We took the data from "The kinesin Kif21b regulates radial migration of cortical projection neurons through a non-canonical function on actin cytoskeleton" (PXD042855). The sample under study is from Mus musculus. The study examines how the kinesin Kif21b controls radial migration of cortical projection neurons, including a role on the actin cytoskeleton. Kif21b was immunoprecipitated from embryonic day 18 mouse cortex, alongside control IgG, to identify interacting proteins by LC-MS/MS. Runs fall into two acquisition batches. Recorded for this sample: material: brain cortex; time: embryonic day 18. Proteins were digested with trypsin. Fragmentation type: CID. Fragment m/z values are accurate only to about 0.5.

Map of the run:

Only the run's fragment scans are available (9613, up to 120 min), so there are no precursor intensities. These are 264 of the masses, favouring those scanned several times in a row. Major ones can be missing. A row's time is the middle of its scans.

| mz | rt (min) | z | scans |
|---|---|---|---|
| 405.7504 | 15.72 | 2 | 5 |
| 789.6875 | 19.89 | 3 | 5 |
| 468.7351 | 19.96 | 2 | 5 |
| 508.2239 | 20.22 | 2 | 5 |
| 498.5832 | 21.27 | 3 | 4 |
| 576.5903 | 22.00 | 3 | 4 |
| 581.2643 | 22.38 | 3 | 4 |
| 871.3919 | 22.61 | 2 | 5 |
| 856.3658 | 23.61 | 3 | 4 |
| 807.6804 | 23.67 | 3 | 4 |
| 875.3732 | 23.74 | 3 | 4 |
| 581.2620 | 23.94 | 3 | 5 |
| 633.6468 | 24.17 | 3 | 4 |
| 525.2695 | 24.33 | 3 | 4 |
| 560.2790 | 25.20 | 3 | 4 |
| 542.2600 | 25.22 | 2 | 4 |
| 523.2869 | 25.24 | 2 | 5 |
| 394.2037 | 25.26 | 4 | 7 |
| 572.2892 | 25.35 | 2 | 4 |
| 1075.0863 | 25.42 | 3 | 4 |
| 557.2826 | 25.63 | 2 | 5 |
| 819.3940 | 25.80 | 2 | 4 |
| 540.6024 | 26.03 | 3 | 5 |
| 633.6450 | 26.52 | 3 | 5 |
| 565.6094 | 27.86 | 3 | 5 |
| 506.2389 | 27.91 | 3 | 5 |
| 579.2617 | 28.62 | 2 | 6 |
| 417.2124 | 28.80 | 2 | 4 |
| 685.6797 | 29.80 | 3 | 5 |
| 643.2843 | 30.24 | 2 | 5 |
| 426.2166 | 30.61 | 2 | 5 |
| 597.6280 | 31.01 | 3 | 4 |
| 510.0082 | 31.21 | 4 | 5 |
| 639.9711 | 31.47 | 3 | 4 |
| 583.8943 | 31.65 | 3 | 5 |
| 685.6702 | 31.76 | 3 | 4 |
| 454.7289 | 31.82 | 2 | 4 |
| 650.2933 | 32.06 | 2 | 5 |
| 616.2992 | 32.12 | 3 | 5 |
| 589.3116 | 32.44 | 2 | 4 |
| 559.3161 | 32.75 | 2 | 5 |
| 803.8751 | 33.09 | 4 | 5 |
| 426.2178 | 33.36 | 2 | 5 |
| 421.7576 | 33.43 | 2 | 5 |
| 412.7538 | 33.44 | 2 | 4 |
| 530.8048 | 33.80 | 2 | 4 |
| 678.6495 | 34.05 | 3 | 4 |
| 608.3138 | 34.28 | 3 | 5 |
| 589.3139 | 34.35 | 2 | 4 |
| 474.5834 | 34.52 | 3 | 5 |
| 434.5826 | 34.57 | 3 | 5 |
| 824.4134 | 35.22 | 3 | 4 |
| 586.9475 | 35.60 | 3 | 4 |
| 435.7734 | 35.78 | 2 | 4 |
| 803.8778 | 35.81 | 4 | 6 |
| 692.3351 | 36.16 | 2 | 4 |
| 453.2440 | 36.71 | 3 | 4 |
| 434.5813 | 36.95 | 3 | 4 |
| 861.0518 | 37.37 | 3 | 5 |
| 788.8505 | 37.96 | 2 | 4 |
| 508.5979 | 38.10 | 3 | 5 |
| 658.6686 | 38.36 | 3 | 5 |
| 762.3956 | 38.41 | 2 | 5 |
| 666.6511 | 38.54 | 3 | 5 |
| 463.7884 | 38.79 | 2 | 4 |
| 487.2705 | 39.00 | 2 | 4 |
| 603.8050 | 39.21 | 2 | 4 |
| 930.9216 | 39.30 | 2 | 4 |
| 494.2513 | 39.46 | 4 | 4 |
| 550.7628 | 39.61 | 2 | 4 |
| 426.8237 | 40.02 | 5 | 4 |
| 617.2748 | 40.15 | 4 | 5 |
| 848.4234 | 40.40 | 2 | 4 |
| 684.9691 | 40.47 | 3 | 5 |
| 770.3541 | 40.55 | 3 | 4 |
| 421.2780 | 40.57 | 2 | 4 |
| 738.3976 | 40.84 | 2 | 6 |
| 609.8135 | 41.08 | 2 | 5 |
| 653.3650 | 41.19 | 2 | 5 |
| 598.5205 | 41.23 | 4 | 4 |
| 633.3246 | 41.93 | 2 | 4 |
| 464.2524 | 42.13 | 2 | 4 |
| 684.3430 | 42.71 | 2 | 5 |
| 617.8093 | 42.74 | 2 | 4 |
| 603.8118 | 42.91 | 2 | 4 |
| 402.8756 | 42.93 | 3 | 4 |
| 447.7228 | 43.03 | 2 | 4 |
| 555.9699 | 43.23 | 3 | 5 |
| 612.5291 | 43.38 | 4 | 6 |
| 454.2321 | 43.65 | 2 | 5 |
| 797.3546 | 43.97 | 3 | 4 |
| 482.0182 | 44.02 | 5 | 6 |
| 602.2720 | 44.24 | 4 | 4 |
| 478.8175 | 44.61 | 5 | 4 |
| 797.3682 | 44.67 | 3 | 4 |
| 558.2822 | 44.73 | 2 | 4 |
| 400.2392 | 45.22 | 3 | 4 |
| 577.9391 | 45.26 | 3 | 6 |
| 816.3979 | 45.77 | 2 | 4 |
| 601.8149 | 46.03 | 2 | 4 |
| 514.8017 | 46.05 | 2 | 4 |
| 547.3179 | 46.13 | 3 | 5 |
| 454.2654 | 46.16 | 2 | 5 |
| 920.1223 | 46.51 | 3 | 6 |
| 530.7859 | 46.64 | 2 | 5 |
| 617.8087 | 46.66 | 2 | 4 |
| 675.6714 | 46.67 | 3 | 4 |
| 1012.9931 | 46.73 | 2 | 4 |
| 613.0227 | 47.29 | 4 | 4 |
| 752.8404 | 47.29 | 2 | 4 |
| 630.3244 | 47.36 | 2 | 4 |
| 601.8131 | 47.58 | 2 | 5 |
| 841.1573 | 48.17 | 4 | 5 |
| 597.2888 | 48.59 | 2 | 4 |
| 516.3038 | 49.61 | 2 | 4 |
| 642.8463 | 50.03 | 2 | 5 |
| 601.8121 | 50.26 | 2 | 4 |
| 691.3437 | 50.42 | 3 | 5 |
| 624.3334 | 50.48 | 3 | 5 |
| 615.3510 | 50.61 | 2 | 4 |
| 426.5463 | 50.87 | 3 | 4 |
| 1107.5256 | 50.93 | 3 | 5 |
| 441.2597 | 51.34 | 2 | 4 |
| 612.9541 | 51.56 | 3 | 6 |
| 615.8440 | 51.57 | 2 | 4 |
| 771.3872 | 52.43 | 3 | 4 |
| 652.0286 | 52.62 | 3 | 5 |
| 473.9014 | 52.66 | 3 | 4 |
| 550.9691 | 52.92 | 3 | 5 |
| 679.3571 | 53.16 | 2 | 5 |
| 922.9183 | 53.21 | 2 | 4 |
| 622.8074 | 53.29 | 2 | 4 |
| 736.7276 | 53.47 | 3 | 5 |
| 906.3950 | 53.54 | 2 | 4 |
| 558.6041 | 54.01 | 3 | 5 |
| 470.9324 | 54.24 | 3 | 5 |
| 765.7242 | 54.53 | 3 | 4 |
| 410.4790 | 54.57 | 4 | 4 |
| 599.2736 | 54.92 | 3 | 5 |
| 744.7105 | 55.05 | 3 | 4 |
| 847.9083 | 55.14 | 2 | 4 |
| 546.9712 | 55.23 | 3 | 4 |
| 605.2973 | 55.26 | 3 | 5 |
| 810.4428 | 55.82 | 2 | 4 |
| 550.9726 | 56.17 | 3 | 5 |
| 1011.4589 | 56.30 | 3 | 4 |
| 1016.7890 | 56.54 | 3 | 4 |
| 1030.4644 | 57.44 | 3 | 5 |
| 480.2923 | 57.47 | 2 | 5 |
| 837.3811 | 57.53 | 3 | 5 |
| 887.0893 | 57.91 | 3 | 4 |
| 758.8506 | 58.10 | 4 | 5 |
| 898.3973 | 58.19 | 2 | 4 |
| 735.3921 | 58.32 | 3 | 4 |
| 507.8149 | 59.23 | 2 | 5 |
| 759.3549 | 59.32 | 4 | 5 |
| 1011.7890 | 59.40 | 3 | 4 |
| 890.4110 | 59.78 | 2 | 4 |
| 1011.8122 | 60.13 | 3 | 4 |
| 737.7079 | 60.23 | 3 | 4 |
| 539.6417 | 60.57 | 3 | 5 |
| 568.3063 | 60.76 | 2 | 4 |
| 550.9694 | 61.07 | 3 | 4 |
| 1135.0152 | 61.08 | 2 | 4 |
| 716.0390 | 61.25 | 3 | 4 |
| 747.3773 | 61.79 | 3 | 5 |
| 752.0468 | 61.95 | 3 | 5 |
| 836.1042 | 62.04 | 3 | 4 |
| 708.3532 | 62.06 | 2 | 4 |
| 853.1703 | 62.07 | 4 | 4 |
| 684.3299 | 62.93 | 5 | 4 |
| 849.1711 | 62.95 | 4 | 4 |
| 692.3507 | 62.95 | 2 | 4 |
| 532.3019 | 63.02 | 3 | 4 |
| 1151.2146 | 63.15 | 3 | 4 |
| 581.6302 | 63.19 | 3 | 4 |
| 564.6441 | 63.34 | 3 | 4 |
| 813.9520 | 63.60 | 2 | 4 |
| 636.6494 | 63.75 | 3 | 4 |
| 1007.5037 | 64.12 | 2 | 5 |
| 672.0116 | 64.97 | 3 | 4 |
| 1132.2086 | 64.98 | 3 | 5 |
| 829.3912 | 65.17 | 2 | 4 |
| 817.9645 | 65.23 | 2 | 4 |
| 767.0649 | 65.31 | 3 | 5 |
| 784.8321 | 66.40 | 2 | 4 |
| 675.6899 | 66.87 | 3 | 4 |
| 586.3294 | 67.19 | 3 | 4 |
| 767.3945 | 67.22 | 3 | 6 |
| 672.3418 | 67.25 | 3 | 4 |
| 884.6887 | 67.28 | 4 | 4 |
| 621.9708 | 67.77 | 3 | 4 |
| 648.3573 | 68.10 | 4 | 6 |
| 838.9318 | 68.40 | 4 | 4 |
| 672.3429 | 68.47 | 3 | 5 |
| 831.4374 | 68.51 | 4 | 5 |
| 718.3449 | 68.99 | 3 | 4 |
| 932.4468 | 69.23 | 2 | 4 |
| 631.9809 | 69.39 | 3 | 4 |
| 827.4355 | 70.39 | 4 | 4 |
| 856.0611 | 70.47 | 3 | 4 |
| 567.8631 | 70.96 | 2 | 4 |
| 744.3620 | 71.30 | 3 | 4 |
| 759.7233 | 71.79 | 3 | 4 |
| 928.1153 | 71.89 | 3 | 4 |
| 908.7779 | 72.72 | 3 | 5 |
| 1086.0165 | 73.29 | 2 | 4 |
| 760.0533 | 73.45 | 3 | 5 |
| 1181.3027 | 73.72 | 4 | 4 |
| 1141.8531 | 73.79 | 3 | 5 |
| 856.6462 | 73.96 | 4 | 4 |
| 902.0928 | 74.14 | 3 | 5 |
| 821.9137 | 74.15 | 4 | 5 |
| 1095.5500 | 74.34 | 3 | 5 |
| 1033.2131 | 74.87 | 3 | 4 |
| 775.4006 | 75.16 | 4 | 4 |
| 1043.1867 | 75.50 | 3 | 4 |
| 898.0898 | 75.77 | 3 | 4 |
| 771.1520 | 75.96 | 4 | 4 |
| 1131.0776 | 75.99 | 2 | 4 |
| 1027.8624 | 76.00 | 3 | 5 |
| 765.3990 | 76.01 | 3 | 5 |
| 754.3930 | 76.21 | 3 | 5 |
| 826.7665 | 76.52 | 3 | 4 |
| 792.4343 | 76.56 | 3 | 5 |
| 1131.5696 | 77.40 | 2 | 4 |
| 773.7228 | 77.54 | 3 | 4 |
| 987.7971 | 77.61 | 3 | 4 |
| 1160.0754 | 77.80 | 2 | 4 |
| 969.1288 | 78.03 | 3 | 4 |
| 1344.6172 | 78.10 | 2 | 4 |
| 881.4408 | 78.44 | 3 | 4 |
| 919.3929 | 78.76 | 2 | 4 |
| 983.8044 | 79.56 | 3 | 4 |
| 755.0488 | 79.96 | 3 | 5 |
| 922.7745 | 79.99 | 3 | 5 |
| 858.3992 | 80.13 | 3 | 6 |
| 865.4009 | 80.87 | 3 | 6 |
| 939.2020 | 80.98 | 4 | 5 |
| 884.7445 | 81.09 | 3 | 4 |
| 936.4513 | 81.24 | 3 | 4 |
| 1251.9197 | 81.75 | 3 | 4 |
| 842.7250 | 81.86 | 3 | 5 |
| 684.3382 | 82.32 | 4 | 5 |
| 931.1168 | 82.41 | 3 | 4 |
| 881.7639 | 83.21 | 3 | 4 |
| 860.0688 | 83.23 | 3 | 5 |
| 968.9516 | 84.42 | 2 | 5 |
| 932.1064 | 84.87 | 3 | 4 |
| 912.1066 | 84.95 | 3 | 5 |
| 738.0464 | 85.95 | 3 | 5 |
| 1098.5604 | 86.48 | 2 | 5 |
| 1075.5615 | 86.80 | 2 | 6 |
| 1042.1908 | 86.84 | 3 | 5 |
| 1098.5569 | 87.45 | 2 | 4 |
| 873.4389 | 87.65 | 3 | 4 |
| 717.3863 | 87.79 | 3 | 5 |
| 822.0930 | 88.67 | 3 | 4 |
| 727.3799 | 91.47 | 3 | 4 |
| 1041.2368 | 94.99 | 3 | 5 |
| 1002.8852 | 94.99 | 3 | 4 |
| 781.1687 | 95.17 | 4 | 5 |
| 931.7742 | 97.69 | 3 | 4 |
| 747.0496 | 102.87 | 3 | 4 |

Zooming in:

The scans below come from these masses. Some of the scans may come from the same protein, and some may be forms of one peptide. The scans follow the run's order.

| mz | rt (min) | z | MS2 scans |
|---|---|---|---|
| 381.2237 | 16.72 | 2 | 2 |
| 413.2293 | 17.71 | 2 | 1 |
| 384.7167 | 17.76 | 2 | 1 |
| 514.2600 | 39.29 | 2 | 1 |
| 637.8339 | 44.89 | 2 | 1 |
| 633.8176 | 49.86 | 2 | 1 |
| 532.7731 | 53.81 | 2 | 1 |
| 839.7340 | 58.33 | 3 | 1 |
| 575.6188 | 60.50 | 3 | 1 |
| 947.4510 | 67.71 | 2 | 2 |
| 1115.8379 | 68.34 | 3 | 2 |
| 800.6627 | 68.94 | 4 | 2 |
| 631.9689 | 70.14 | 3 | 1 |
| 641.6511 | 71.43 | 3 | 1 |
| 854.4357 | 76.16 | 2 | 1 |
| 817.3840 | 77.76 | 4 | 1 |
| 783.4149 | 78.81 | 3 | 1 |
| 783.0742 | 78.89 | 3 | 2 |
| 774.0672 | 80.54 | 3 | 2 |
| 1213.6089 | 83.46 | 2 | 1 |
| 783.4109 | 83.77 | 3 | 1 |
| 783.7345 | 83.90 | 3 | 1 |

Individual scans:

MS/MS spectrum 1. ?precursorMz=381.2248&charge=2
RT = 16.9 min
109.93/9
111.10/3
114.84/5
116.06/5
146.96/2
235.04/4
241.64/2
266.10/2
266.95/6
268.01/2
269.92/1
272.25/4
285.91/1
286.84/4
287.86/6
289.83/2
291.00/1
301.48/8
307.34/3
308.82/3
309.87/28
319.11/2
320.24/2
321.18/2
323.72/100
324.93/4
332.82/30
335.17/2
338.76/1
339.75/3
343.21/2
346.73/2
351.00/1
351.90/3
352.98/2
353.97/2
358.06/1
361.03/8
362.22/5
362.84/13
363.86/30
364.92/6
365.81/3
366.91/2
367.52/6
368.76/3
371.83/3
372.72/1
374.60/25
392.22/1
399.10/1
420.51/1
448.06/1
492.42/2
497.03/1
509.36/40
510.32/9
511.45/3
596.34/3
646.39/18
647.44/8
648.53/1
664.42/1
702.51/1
Interpreted peaks: 109.93 = imm(H); 116.06 = y1; 235.04 = y2-H2O; 323.72 = b6^2; 509.36 = b5; 510.32 = b5 iso1; 646.39 = b6; 647.44 = b6 iso1
Proposed sequence: RLPAAHP - 0.60

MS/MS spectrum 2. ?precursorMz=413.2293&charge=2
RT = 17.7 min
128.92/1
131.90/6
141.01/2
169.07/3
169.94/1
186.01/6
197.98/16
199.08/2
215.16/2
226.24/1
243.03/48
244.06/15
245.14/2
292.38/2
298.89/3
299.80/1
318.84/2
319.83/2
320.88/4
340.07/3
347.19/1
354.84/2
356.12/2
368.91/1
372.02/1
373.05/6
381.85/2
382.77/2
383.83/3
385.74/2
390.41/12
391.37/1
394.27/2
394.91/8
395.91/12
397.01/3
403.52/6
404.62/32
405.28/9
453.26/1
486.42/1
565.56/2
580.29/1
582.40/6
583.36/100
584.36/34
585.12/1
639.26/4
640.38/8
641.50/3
Interpreted peaks: 243.03 = b2; 340.07 = b3; 373.05 = y3; 404.62 = precursor-H2O^2; 582.40 = b5; 583.36 = y5; 584.36 = y5 iso1
Proposed sequence: [Carbamidomethyl]-GQPLEPK - 0.75

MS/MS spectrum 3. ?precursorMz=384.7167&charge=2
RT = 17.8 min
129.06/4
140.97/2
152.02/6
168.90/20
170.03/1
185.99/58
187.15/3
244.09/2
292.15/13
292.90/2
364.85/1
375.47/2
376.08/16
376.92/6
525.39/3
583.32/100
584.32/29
Interpreted peaks: 129.06 = y1-H2O; 168.90 = b2-NH3; 185.99 = b2; 244.09 = y2; 292.15 = y5^2; 525.39 = b5; 583.32 = y5; 584.32 = y5 iso1
Proposed sequence: GQPLEPK - 0.90

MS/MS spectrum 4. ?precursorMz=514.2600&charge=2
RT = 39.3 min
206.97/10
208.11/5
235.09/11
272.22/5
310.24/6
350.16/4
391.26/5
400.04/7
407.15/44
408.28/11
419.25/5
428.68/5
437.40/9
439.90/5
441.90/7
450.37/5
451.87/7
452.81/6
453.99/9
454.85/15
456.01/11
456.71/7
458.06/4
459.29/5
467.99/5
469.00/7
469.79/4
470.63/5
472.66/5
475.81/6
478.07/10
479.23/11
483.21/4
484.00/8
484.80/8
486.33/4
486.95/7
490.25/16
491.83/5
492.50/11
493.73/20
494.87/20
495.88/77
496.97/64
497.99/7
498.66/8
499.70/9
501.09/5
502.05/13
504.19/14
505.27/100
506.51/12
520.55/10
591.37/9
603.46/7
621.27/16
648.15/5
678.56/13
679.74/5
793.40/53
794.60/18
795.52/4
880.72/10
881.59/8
Interpreted peaks: 206.97 = a2; 235.09 = b2; 310.24 = y2; 350.16 = b3; 407.15 = y3; 408.28 = y3 iso1; 419.25 = b4-H2O; 490.25 = b5-H2O; 505.27 = precursor-H2O^2; 520.55 = y4; 591.37 = y5; 621.27 = b6; 678.56 = y6; 679.74 = y6 iso1; 793.40 = y7; 794.60 = y7 iso1
Proposed sequence: FSDSALPYK - 0.99

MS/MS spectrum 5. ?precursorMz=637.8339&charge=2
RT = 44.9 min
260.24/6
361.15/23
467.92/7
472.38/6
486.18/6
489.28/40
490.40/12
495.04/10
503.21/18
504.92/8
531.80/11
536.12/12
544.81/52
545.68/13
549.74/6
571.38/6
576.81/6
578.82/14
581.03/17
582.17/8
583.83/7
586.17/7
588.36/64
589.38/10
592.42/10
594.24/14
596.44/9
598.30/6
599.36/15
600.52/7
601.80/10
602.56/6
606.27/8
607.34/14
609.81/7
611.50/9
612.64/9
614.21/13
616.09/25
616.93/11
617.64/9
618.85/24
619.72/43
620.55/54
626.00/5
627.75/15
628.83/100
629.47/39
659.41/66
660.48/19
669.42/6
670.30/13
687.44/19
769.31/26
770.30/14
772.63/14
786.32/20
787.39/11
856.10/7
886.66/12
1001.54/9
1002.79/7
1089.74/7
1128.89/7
Interpreted peaks: 260.24 = y2; 361.15 = y3 or a4; 472.38 = y4-NH3; 486.18 = b5-NH3; 489.28 = y4; 490.40 = y4 iso1; 503.21 = b5; 544.81 = y10^2; 588.36 = y5; 589.38 = y5 iso1; 598.30 = b6-H2O; 599.36 = b6-NH3; 600.52 = b6-NH3 iso1; 616.09 = b6; 616.93 = b6 iso1; 628.83 = precursor-H2O^2; 659.41 = y6; 660.48 = y6 iso1; 669.42 = b7-H2O; 670.30 = b7-NH3; 687.44 = b7; 769.31 = b8-NH3; 770.30 = b8-NH3 iso1; 772.63 = y7; 786.32 = b8; 787.39 = b8 iso1; 886.66 = y8; 1001.54 = y9
Proposed sequence: DASDNLAVQTLK - 0.99

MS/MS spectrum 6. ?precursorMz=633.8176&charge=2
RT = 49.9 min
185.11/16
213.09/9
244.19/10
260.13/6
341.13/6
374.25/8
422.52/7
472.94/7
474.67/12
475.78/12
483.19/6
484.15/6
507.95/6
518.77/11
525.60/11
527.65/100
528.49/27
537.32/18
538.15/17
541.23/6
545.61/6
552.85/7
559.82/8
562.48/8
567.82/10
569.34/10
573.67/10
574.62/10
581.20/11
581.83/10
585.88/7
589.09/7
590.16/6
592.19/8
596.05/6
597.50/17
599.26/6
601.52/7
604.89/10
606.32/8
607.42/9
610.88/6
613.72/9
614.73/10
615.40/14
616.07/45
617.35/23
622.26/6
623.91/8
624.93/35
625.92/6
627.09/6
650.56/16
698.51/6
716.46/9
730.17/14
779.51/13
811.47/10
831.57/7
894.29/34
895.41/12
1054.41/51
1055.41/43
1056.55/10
Interpreted peaks: 185.11 = a2; 213.09 = b2; 260.13 = y2; 374.25 = y3; 527.65 = y8^2; 537.32 = y4; 599.26 = b5-H2O; 617.35 = b5; 624.93 = precursor-H2O^2; 650.56 = y5; 730.17 = b6; 779.51 = y6; 894.29 = y7; 895.41 = y7 iso1; 1054.41 = y8; 1055.41 = y8 iso1
Proposed sequence: LVC[Carbamidomethyl]DEIYNIK - 0.99

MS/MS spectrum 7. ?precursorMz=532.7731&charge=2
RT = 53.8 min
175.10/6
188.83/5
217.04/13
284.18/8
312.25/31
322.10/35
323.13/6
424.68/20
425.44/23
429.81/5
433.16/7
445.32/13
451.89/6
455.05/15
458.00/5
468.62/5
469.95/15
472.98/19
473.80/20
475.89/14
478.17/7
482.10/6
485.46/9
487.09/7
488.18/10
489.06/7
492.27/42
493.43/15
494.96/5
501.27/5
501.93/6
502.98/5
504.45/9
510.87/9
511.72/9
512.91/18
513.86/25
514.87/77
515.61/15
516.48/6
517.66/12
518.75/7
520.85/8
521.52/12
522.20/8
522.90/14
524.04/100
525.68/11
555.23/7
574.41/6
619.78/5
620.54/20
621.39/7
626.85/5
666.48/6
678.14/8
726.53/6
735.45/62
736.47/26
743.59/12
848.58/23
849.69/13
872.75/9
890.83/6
Interpreted peaks: 175.10 = y1; 217.04 = b2; 312.25 = b3-H2O; 322.10 = y2; 445.32 = b4; 492.27 = y4; 493.43 = y4 iso1; 524.04 = precursor-H2O^2; 555.23 = b5-H2O; 620.54 = y5; 621.39 = y5 iso1; 726.53 = b7-NH3; 735.45 = y6; 736.47 = y6 iso1; 743.59 = b7; 848.58 = y7; 849.69 = y7 iso1
Proposed sequence: DTIDQGLFR - 0.99

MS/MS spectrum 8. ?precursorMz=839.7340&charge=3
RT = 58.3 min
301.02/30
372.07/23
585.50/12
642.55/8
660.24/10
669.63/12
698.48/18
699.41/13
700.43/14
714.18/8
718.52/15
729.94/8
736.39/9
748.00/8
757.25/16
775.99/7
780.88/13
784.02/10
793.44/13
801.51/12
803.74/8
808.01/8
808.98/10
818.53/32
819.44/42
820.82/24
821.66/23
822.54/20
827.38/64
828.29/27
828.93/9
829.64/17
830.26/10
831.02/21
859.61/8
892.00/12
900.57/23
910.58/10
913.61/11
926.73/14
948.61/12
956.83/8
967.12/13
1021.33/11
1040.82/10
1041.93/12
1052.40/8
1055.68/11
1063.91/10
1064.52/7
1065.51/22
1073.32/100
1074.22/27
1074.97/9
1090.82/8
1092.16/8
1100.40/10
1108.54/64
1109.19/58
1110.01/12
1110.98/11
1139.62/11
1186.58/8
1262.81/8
Interpreted peaks: 372.07 = y4 or b3-H2O; 585.50 = y6; 698.48 = y7; 718.52 = b6; 819.44 = b7; 827.38 = y8; 828.29 = y8 iso1; 900.57 = y18^2; 910.58 = b17^2; 926.73 = y9; 967.12 = b18^2; 1021.33 = y20^2; 1040.82 = y10; 1073.32 = b20^2; 1109.19 = b21^2; 1139.62 = y11
Proposed sequence: EEMSQLTGQN[Deamidated]SGDVNVEINVAPGK - 0.40; EEMSQLTGQNSGDVN[Deamidated]VEINVAPGK - 0.25; EEMSQLTGQ[Deamidated]NSGDVNVEINVAPGK - 0.25
Localization is not certain.

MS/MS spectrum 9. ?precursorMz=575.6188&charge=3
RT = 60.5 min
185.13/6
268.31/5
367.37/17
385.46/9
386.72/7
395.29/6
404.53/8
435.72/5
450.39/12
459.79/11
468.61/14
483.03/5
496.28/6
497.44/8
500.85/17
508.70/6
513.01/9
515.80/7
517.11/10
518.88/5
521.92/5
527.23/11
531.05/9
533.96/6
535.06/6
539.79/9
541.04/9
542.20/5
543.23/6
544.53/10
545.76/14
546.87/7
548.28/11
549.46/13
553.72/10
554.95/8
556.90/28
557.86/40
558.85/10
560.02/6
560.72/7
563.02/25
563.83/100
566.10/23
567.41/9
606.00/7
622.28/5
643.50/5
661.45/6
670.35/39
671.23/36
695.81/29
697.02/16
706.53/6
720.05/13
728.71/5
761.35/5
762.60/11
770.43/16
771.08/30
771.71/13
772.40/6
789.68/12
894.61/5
Interpreted peaks: 185.13 = b2; 450.39 = y7^2; 496.28 = y4; 500.85 = y8^2; 670.35 = y11^2; 720.05 = y12^2; 770.43 = y13^2; 789.68 = b14^2
Proposed sequence: ALTVPELTQQM[Oxidation]FDSK via the M+1 peak - 0.75; ALTVPELTQQ[Deamidated]M[Oxidation]FDSK - 0.10

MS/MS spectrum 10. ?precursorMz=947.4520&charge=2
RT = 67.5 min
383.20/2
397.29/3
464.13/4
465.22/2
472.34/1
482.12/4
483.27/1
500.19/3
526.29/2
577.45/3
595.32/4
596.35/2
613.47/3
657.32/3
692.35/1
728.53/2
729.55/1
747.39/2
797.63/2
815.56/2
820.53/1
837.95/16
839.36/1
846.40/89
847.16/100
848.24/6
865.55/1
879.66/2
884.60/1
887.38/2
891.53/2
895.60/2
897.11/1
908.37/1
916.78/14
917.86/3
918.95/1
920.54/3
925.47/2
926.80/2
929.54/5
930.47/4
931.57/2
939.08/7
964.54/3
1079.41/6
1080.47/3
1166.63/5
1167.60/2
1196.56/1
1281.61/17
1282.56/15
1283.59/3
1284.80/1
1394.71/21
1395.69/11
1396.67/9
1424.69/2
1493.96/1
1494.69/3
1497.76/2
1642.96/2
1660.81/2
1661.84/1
Interpreted peaks: 383.20 = b4-H2O; 397.29 = y3; 500.19 = b5; 595.32 = b6-H2O; 613.47 = b6; 657.32 = y5; 820.53 = y6; 930.47 = b9; 931.57 = b9 iso1; 964.54 = y8; 1166.63 = y10; 1167.60 = y10 iso1; 1281.61 = y11; 1282.56 = y11 iso1; 1394.71 = y12; 1395.69 = y12 iso1; 1497.76 = b14
Proposed sequence: DTAP[Oxidation]VLDSDGSYFIYSK - 0.70

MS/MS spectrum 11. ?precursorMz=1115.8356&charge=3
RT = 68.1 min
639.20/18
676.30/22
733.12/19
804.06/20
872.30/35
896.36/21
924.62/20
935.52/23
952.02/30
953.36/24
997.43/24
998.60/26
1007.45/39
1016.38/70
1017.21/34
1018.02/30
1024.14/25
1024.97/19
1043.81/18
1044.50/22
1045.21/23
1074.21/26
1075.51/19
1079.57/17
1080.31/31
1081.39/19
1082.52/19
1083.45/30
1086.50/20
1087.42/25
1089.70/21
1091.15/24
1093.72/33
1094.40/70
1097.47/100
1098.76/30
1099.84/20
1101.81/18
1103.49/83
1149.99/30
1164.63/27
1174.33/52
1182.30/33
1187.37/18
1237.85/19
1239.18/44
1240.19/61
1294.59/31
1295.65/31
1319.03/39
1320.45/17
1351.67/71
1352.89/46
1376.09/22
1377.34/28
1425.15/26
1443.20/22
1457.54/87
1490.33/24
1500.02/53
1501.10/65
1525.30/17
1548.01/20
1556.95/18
Interpreted peaks: 733.12 = y16^2; 935.52 = y9; 952.02 = y20^2; 953.36 = a8; 997.43 = b17^2; 1016.38 = y21^2; 1043.81 = y30^3; 1079.57 = y11; 1237.85 = y13; 1239.18 = y25^2; 1294.59 = y14; 1319.03 = y26^2; 1351.67 = y15; 1443.20 = b28^2; 1500.02 = b29^2 or y29^2
Proposed sequence: ESESC[Carbamidomethyl]DC[Carbamidomethyl]LQGFQ[Deamidated]LTHSLGGGTGSGM[Oxidation]GTLLISK via the M+1 peak - 0.65; ESESC[Carbamidomethyl]DC[Carbamidomethyl]LQ[Deamidated]GFQLTHSLGGGTGSGM[Oxidation]GTLLISK via the M+1 peak - 0.25

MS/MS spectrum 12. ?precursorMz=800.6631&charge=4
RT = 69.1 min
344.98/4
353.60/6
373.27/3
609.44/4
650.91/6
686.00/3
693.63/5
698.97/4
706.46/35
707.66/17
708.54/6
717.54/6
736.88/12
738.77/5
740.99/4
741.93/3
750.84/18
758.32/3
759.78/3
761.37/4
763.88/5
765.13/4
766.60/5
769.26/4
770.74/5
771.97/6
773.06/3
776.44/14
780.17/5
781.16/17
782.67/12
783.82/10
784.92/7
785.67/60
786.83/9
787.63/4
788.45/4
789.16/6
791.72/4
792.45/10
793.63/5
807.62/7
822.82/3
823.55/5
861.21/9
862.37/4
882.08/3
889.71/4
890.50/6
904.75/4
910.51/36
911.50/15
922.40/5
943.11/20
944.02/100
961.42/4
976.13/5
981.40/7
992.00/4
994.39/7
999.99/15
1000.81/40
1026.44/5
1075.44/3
Interpreted peaks: none
Proposed sequence: unidentified

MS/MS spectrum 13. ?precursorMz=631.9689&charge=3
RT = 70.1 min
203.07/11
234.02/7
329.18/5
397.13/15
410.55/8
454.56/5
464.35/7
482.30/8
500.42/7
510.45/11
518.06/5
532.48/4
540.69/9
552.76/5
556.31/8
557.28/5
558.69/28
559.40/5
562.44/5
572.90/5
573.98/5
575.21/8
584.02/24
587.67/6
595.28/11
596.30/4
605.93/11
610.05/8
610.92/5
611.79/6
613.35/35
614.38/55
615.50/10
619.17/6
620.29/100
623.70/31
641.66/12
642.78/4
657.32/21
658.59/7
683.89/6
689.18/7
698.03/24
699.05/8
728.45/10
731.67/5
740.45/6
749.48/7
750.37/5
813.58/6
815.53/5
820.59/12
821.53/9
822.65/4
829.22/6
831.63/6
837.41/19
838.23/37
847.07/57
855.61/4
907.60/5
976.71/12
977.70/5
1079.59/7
Interpreted peaks: 397.13 = y3; 482.30 = b5-H2O; 500.42 = b5; 510.45 = y4; 540.69 = y9^2; 584.02 = y10^2; 595.28 = b6-H2O; 596.30 = b6-H2O iso1; 613.35 = b6; 641.66 = y11^2; 657.32 = y5; 698.03 = y12^2; 728.45 = b7; 749.48 = b14^2; 815.53 = b8; 820.59 = y6; 907.60 = y7; 1079.59 = y9
Proposed sequence: DTAP[Oxidation]VLDSDGSYFIYSK - 0.70

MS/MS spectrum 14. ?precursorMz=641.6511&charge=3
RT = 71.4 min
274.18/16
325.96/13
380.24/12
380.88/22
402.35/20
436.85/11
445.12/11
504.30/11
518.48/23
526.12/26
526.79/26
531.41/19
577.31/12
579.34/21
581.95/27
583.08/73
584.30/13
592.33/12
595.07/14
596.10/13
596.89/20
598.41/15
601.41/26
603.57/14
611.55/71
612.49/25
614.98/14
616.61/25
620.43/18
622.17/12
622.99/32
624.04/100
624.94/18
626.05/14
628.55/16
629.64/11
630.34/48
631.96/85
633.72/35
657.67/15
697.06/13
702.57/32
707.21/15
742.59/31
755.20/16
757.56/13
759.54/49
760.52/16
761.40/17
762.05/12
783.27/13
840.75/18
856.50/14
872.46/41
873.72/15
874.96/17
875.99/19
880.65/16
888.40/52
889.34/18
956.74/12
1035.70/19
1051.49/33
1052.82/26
Interpreted peaks: 380.88 = b6^2; 445.12 = y8^2 or b7^2; 518.48 = b8^2 or y9^2; 702.57 = y12^2; 762.05 = b13^2; 874.96 = b15^2; 888.40 = b7 or y8
Proposed sequence: LLEYLKQM[Oxidation]MPGSDPER - 0.75; LLEYLKQMM[Oxidation]PGSDPER - 0.10
Localization is not certain.

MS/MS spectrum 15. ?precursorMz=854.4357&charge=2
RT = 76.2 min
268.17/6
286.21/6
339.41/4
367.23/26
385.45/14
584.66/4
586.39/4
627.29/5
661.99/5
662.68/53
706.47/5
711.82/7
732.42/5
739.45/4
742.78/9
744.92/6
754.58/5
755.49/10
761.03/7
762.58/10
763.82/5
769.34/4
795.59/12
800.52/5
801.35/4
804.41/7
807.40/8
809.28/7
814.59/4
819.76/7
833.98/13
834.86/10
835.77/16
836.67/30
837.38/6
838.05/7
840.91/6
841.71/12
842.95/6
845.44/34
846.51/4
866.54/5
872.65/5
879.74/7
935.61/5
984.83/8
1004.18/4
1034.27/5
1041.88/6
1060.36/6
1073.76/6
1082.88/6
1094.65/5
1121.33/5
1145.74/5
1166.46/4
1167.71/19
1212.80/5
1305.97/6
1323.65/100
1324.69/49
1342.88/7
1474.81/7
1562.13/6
Interpreted peaks: 268.17 = b3-H2O; 286.21 = b3; 367.23 = b4-H2O; 385.45 = b4; 627.29 = y5; 662.68 = y11^2; 706.47 = b7-H2O; 755.49 = y6; 762.58 = y13^2; 807.40 = b8-H2O; 845.44 = precursor-H2O^2; 866.54 = y7-NH3; 935.61 = b9-H2O; 1212.80 = b11; 1323.65 = y11; 1324.69 = y11 iso1; 1342.88 = b12-NH3; 1474.81 = b13
Proposed sequence: ALTVPELTQQMFDSK - 0.95

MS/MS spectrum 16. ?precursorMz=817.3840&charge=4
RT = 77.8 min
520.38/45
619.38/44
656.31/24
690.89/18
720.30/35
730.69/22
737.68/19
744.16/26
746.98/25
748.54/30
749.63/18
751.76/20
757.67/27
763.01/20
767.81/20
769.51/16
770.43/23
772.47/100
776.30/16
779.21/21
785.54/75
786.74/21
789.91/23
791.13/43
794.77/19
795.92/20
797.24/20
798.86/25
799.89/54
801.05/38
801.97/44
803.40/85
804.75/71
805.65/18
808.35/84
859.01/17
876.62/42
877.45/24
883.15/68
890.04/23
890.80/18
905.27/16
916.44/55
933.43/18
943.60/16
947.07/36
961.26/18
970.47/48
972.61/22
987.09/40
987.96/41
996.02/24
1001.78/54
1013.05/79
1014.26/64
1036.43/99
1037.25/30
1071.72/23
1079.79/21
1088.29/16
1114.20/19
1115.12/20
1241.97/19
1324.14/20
Interpreted peaks: 520.38 = y5; 619.38 = y6; 748.54 = y7; 749.63 = y7 iso1; 876.62 = y8; 877.45 = y8 iso1; 933.43 = y9; 970.47 = y26^3; 987.09 = b16^2; 1036.43 = b17^2; 1324.14 = b23^2
Proposed sequence: DIENQYETQITQ[Deamidated]IEHEVSSSGQEVQSSAK via the M+1 peak - 0.70; DIENQYETQITQIEHEVSSSGQ[Deamidated]EVQSSAK via the M+1 peak - 0.05

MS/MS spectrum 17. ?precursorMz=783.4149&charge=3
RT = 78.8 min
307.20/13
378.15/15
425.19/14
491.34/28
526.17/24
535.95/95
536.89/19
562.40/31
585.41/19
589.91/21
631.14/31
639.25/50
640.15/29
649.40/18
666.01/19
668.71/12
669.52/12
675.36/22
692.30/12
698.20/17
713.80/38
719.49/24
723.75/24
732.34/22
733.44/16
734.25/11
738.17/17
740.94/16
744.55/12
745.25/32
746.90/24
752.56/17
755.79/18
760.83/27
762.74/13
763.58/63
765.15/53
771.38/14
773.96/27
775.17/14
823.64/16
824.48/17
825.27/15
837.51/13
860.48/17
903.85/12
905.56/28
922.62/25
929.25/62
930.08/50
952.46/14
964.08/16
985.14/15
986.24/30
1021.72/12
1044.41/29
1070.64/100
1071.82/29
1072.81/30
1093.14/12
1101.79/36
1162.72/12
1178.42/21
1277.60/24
Interpreted peaks: 307.20 = y2; 378.15 = y3; 425.19 = b3; 491.34 = y4; 535.95 = y11^2; 562.40 = y5; 585.41 = y12^2; 589.91 = b12^2; 639.25 = b13^2; 649.40 = y13^2; 675.36 = y6; 692.30 = b7-H2O; 713.80 = y15^2; 732.34 = y7; 744.55 = b15^2; 860.48 = y9; 922.62 = b9; 929.25 = b20^2; 1070.64 = y11; 1071.82 = y11 iso1; 1277.60 = b13
Proposed sequence: NFYGGNGIVGAQVPLGAGIALAC[Carbamidomethyl]K via the M+1 peak - 0.85

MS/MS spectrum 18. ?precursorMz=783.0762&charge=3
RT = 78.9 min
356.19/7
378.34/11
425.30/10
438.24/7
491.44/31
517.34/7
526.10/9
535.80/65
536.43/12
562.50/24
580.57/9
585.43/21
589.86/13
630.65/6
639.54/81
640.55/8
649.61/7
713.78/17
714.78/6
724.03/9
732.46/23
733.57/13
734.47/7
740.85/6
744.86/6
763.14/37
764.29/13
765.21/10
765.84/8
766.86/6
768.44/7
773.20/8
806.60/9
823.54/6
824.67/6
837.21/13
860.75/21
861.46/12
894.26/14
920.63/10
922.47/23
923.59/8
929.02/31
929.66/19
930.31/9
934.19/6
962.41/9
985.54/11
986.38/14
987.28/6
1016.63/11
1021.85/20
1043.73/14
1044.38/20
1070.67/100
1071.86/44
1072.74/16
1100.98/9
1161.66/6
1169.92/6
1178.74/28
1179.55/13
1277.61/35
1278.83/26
Interpreted peaks: 378.34 = y3; 425.30 = b3; 491.44 = y4; 535.80 = y11^2; 562.50 = y5; 585.43 = y12^2; 589.86 = b12^2; 630.65 = b13-H2O^2; 639.54 = b13^2; 649.61 = y13^2; 713.78 = y15^2; 732.46 = y7; 733.57 = y7 iso1; 763.14 = y16^2; 773.20 = b16^2; 823.54 = b8; 837.21 = b18^2; 860.75 = y9; 922.47 = b9; 923.59 = b9 iso1; 929.02 = b20^2; 962.41 = y21^2 or b10-NH3; 985.54 = b21^2; 1043.73 = y22^2; 1070.67 = y11; 1071.86 = y11 iso1; 1161.66 = b12-NH3; 1169.92 = y12; 1178.74 = b12; 1179.55 = b12 iso1; 1277.61 = b13
Proposed sequence: NFYGGNGIVGAQVPLGAGIALAC[Carbamidomethyl]K - 0.99

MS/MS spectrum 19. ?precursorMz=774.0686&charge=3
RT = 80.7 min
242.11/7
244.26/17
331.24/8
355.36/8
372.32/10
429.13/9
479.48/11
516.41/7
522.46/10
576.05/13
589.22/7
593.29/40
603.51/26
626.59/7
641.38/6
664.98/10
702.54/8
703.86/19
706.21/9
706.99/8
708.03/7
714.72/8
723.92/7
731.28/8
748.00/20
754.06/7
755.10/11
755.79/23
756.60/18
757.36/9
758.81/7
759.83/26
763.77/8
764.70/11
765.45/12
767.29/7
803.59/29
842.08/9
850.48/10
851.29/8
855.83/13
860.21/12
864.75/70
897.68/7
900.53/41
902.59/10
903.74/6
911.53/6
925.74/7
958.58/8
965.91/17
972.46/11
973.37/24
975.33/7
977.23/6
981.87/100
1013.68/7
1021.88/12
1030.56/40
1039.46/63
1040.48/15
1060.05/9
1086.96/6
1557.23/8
Interpreted peaks: none
Proposed sequence: not identified

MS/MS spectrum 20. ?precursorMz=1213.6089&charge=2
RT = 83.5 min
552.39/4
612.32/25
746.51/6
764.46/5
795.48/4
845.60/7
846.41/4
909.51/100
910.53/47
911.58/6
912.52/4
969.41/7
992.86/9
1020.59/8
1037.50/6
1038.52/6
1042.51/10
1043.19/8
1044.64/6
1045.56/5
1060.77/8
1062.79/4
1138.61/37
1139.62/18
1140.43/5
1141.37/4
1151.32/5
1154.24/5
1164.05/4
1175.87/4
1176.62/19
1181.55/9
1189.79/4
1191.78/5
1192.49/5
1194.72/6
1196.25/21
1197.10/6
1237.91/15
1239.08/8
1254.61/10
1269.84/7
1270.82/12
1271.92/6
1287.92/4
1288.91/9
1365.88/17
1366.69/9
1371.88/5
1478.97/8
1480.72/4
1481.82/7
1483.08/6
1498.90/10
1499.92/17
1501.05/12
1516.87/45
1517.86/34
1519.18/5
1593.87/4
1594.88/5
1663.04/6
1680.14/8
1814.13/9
Interpreted peaks: 612.32 = y5; 746.51 = b7; 795.48 = y7-NH3; 909.51 = y8; 910.53 = y8 iso1; 1020.59 = y9-NH3; 1037.50 = y9; 1043.19 = y19^2; 1044.64 = b10-NH3; 1045.56 = b10-NH3 iso1; 1138.61 = y10; 1139.62 = y10 iso1; 1189.79 = b11; 1270.82 = b12-H2O; 1271.92 = b12-H2O iso1; 1288.91 = b12; 1365.88 = y12; 1366.69 = y12 iso1; 1371.88 = b13-H2O; 1478.97 = y13; 1499.92 = b14-H2O; 1501.05 = b14-H2O iso1; 1593.87 = y14; 1594.88 = y14 iso1
Proposed sequence: LLDFGSLSN[Deamidated]LQVTQPTVGM[Oxidation]NFK - 0.45; LLDFGSLSNLQ[Deamidated]VTQPTVGM[Oxidation]NFK - 0.35; LLDFGSLSNLQVTQPTVGM[Oxidation]NFK via the M+1 peak - 0.15

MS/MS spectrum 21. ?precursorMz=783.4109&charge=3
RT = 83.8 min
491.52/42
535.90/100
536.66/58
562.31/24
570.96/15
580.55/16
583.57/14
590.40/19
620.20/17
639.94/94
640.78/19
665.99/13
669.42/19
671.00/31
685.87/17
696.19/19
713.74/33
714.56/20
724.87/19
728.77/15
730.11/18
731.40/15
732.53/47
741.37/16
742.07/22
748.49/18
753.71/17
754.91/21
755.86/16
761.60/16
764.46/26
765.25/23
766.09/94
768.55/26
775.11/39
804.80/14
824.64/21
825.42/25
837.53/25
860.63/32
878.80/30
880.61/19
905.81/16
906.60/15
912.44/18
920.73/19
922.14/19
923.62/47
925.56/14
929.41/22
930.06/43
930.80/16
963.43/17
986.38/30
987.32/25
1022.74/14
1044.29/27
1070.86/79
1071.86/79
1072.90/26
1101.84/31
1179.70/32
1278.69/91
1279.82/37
Against scan 18, this peptide measures about 1.00 Da heavier. Recurring here: scan 18's b18^2, y4, y5, y7, y9, y11, y11^2 and y15^2.
Interpreted peaks: 491.52 = y4; 535.90 = y11^2; 562.31 = y5; 590.40 = b12^2; 639.94 = b13^2; 713.74 = y15^2; 732.53 = y7; 824.64 = b8; 837.53 = b18^2; 860.63 = y9; 905.81 = y19^2; 920.73 = b20-H2O^2; 923.62 = b9; 986.38 = b21^2; 1044.29 = y22^2; 1070.86 = y11; 1101.84 = b23^2; 1179.70 = b12; 1278.69 = b13; 1279.82 = b13 iso1
Proposed sequence: NFYGGN[Deamidated]GIVGAQVPLGAGIALAC[Carbamidomethyl]K - 0.75; N[Deamidated]FYGGNGIVGAQVPLGAGIALAC[Carbamidomethyl]K - 0.10
Localization is not certain.

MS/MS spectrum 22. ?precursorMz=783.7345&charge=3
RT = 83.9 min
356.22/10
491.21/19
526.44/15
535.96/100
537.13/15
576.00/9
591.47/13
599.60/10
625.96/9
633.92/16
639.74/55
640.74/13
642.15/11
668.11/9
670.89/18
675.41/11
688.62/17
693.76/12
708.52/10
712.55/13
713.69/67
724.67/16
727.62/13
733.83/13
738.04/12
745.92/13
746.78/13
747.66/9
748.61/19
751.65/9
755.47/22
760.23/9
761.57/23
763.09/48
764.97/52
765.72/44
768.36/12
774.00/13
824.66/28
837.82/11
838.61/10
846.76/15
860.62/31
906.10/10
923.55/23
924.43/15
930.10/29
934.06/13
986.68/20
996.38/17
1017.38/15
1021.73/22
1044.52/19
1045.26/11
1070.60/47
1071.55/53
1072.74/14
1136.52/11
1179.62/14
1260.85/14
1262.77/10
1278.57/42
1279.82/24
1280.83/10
Interpreted peaks: 535.96 = y11^2; 675.41 = y6; 713.69 = y15^2; 764.97 = b16-H2O^2; 774.00 = b16^2; 824.66 = b8; 860.62 = y9; 906.10 = y19^2; 923.55 = b9; 924.43 = b9 iso1; 930.10 = b20^2; 986.68 = b21^2; 1044.52 = y22^2; 1070.60 = y11
Proposed sequence: NFYGGN[Deamidated]GIVGAQ[Deamidated]VPLGAGIALAC[Carbamidomethyl]K - 0.40; NFYGGN[Deamidated]GIVGAQVPLGAGIALAC[Carbamidomethyl]K via the M+1 peak - 0.35; N[Deamidated]FYGGN[Deamidated]GIVGAQVPLGAGIALAC[Carbamidomethyl]K - 0.10

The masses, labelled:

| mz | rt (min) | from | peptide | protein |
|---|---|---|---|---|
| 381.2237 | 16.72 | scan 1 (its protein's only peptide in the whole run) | RLPAAHP (uncertain) | Kif21b, if the peptide is right (rests on one peptide) |
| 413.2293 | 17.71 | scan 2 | [Carbamidomethyl]-GQPLEPK (uncertain) | - |
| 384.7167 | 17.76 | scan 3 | GQPLEPK | - |
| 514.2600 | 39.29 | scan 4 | FSDSALPYK | Eif2ak4 |
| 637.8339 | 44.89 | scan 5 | DASDNLAVQTLK | Eif2ak4 |
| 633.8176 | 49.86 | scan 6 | LVC[Carbamidomethyl]DEIYNIK | Eif2ak4 |
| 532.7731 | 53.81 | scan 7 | DTIDQGLFR | Eif2ak4 |
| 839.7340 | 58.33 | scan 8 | EEMSQLTGQN[Deamidated]SGDVNVEINVAPGK (site uncertain) | KRT9 of Homo sapiens (or a close relative), a contaminant |
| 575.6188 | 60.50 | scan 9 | ALTVPELTQQM[Oxidation]FDSK via the M+1 peak (modification uncertain) | Tubb2a (or a close relative) |
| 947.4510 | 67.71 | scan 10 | DTAP[Oxidation]VLDSDGSYFIYSK (uncertain) | Ighg2b, if the peptide is right |
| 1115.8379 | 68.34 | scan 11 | ESESC[Carbamidomethyl]DC[Carbamidomethyl]LQGFQ[Deamidated]LTHSLGGGTGSGM[Oxidation]GTLLISK via the M+1 peak (uncertain) | Tubb2a (or a close relative) |
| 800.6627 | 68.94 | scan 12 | no label | - |
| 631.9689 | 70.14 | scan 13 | DTAP[Oxidation]VLDSDGSYFIYSK (uncertain) | Ighg2b, if the peptide is right |
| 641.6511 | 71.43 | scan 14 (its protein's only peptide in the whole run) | LLEYLKQM[Oxidation]MPGSDPER (site uncertain) | Rgl1 (rests on one peptide) |
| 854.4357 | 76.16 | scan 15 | ALTVPELTQQMFDSK | Tubb2a (or a close relative) |
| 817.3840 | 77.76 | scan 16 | DIENQYETQITQ[Deamidated]IEHEVSSSGQEVQSSAK via the M+1 peak (uncertain) | KRT9 of Homo sapiens (or a close relative), a contaminant, if the peptide is right |
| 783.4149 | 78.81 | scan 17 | NFYGGNGIVGAQVPLGAGIALAC[Carbamidomethyl]K via the M+1 peak | Pdha1 |
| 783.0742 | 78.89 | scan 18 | NFYGGNGIVGAQVPLGAGIALAC[Carbamidomethyl]K | Pdha1 |
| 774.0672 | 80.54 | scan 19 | no label | - |
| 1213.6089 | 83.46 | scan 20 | LLDFGSLSN[Deamidated]LQVTQPTVGM[Oxidation]NFK (modification uncertain) | Rps17 |
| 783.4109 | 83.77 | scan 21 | NFYGGN[Deamidated]GIVGAQVPLGAGIALAC[Carbamidomethyl]K (site uncertain) | Pdha1 |
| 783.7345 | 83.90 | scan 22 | NFYGGN[Deamidated]GIVGAQ[Deamidated]VPLGAGIALAC[Carbamidomethyl]K (modification uncertain) | Pdha1 |

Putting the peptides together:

- Scans 4, 5, 6 and 7: 4 peptides of eIF-2-alpha kinase GCN2 (Eif2ak4, Q9QZ05). These scans cover residues 465-473, 810-818, 1501-1512 and 1617-1626 of its 1648 residues.
- Scans 9, 11 and 15: 2 peptides of Tubulin beta-2A chain (Tubb2a, Q7TMM9). These scans cover residues 123-154 and 283-297 of its 445 residues. Each could also come from a close relative.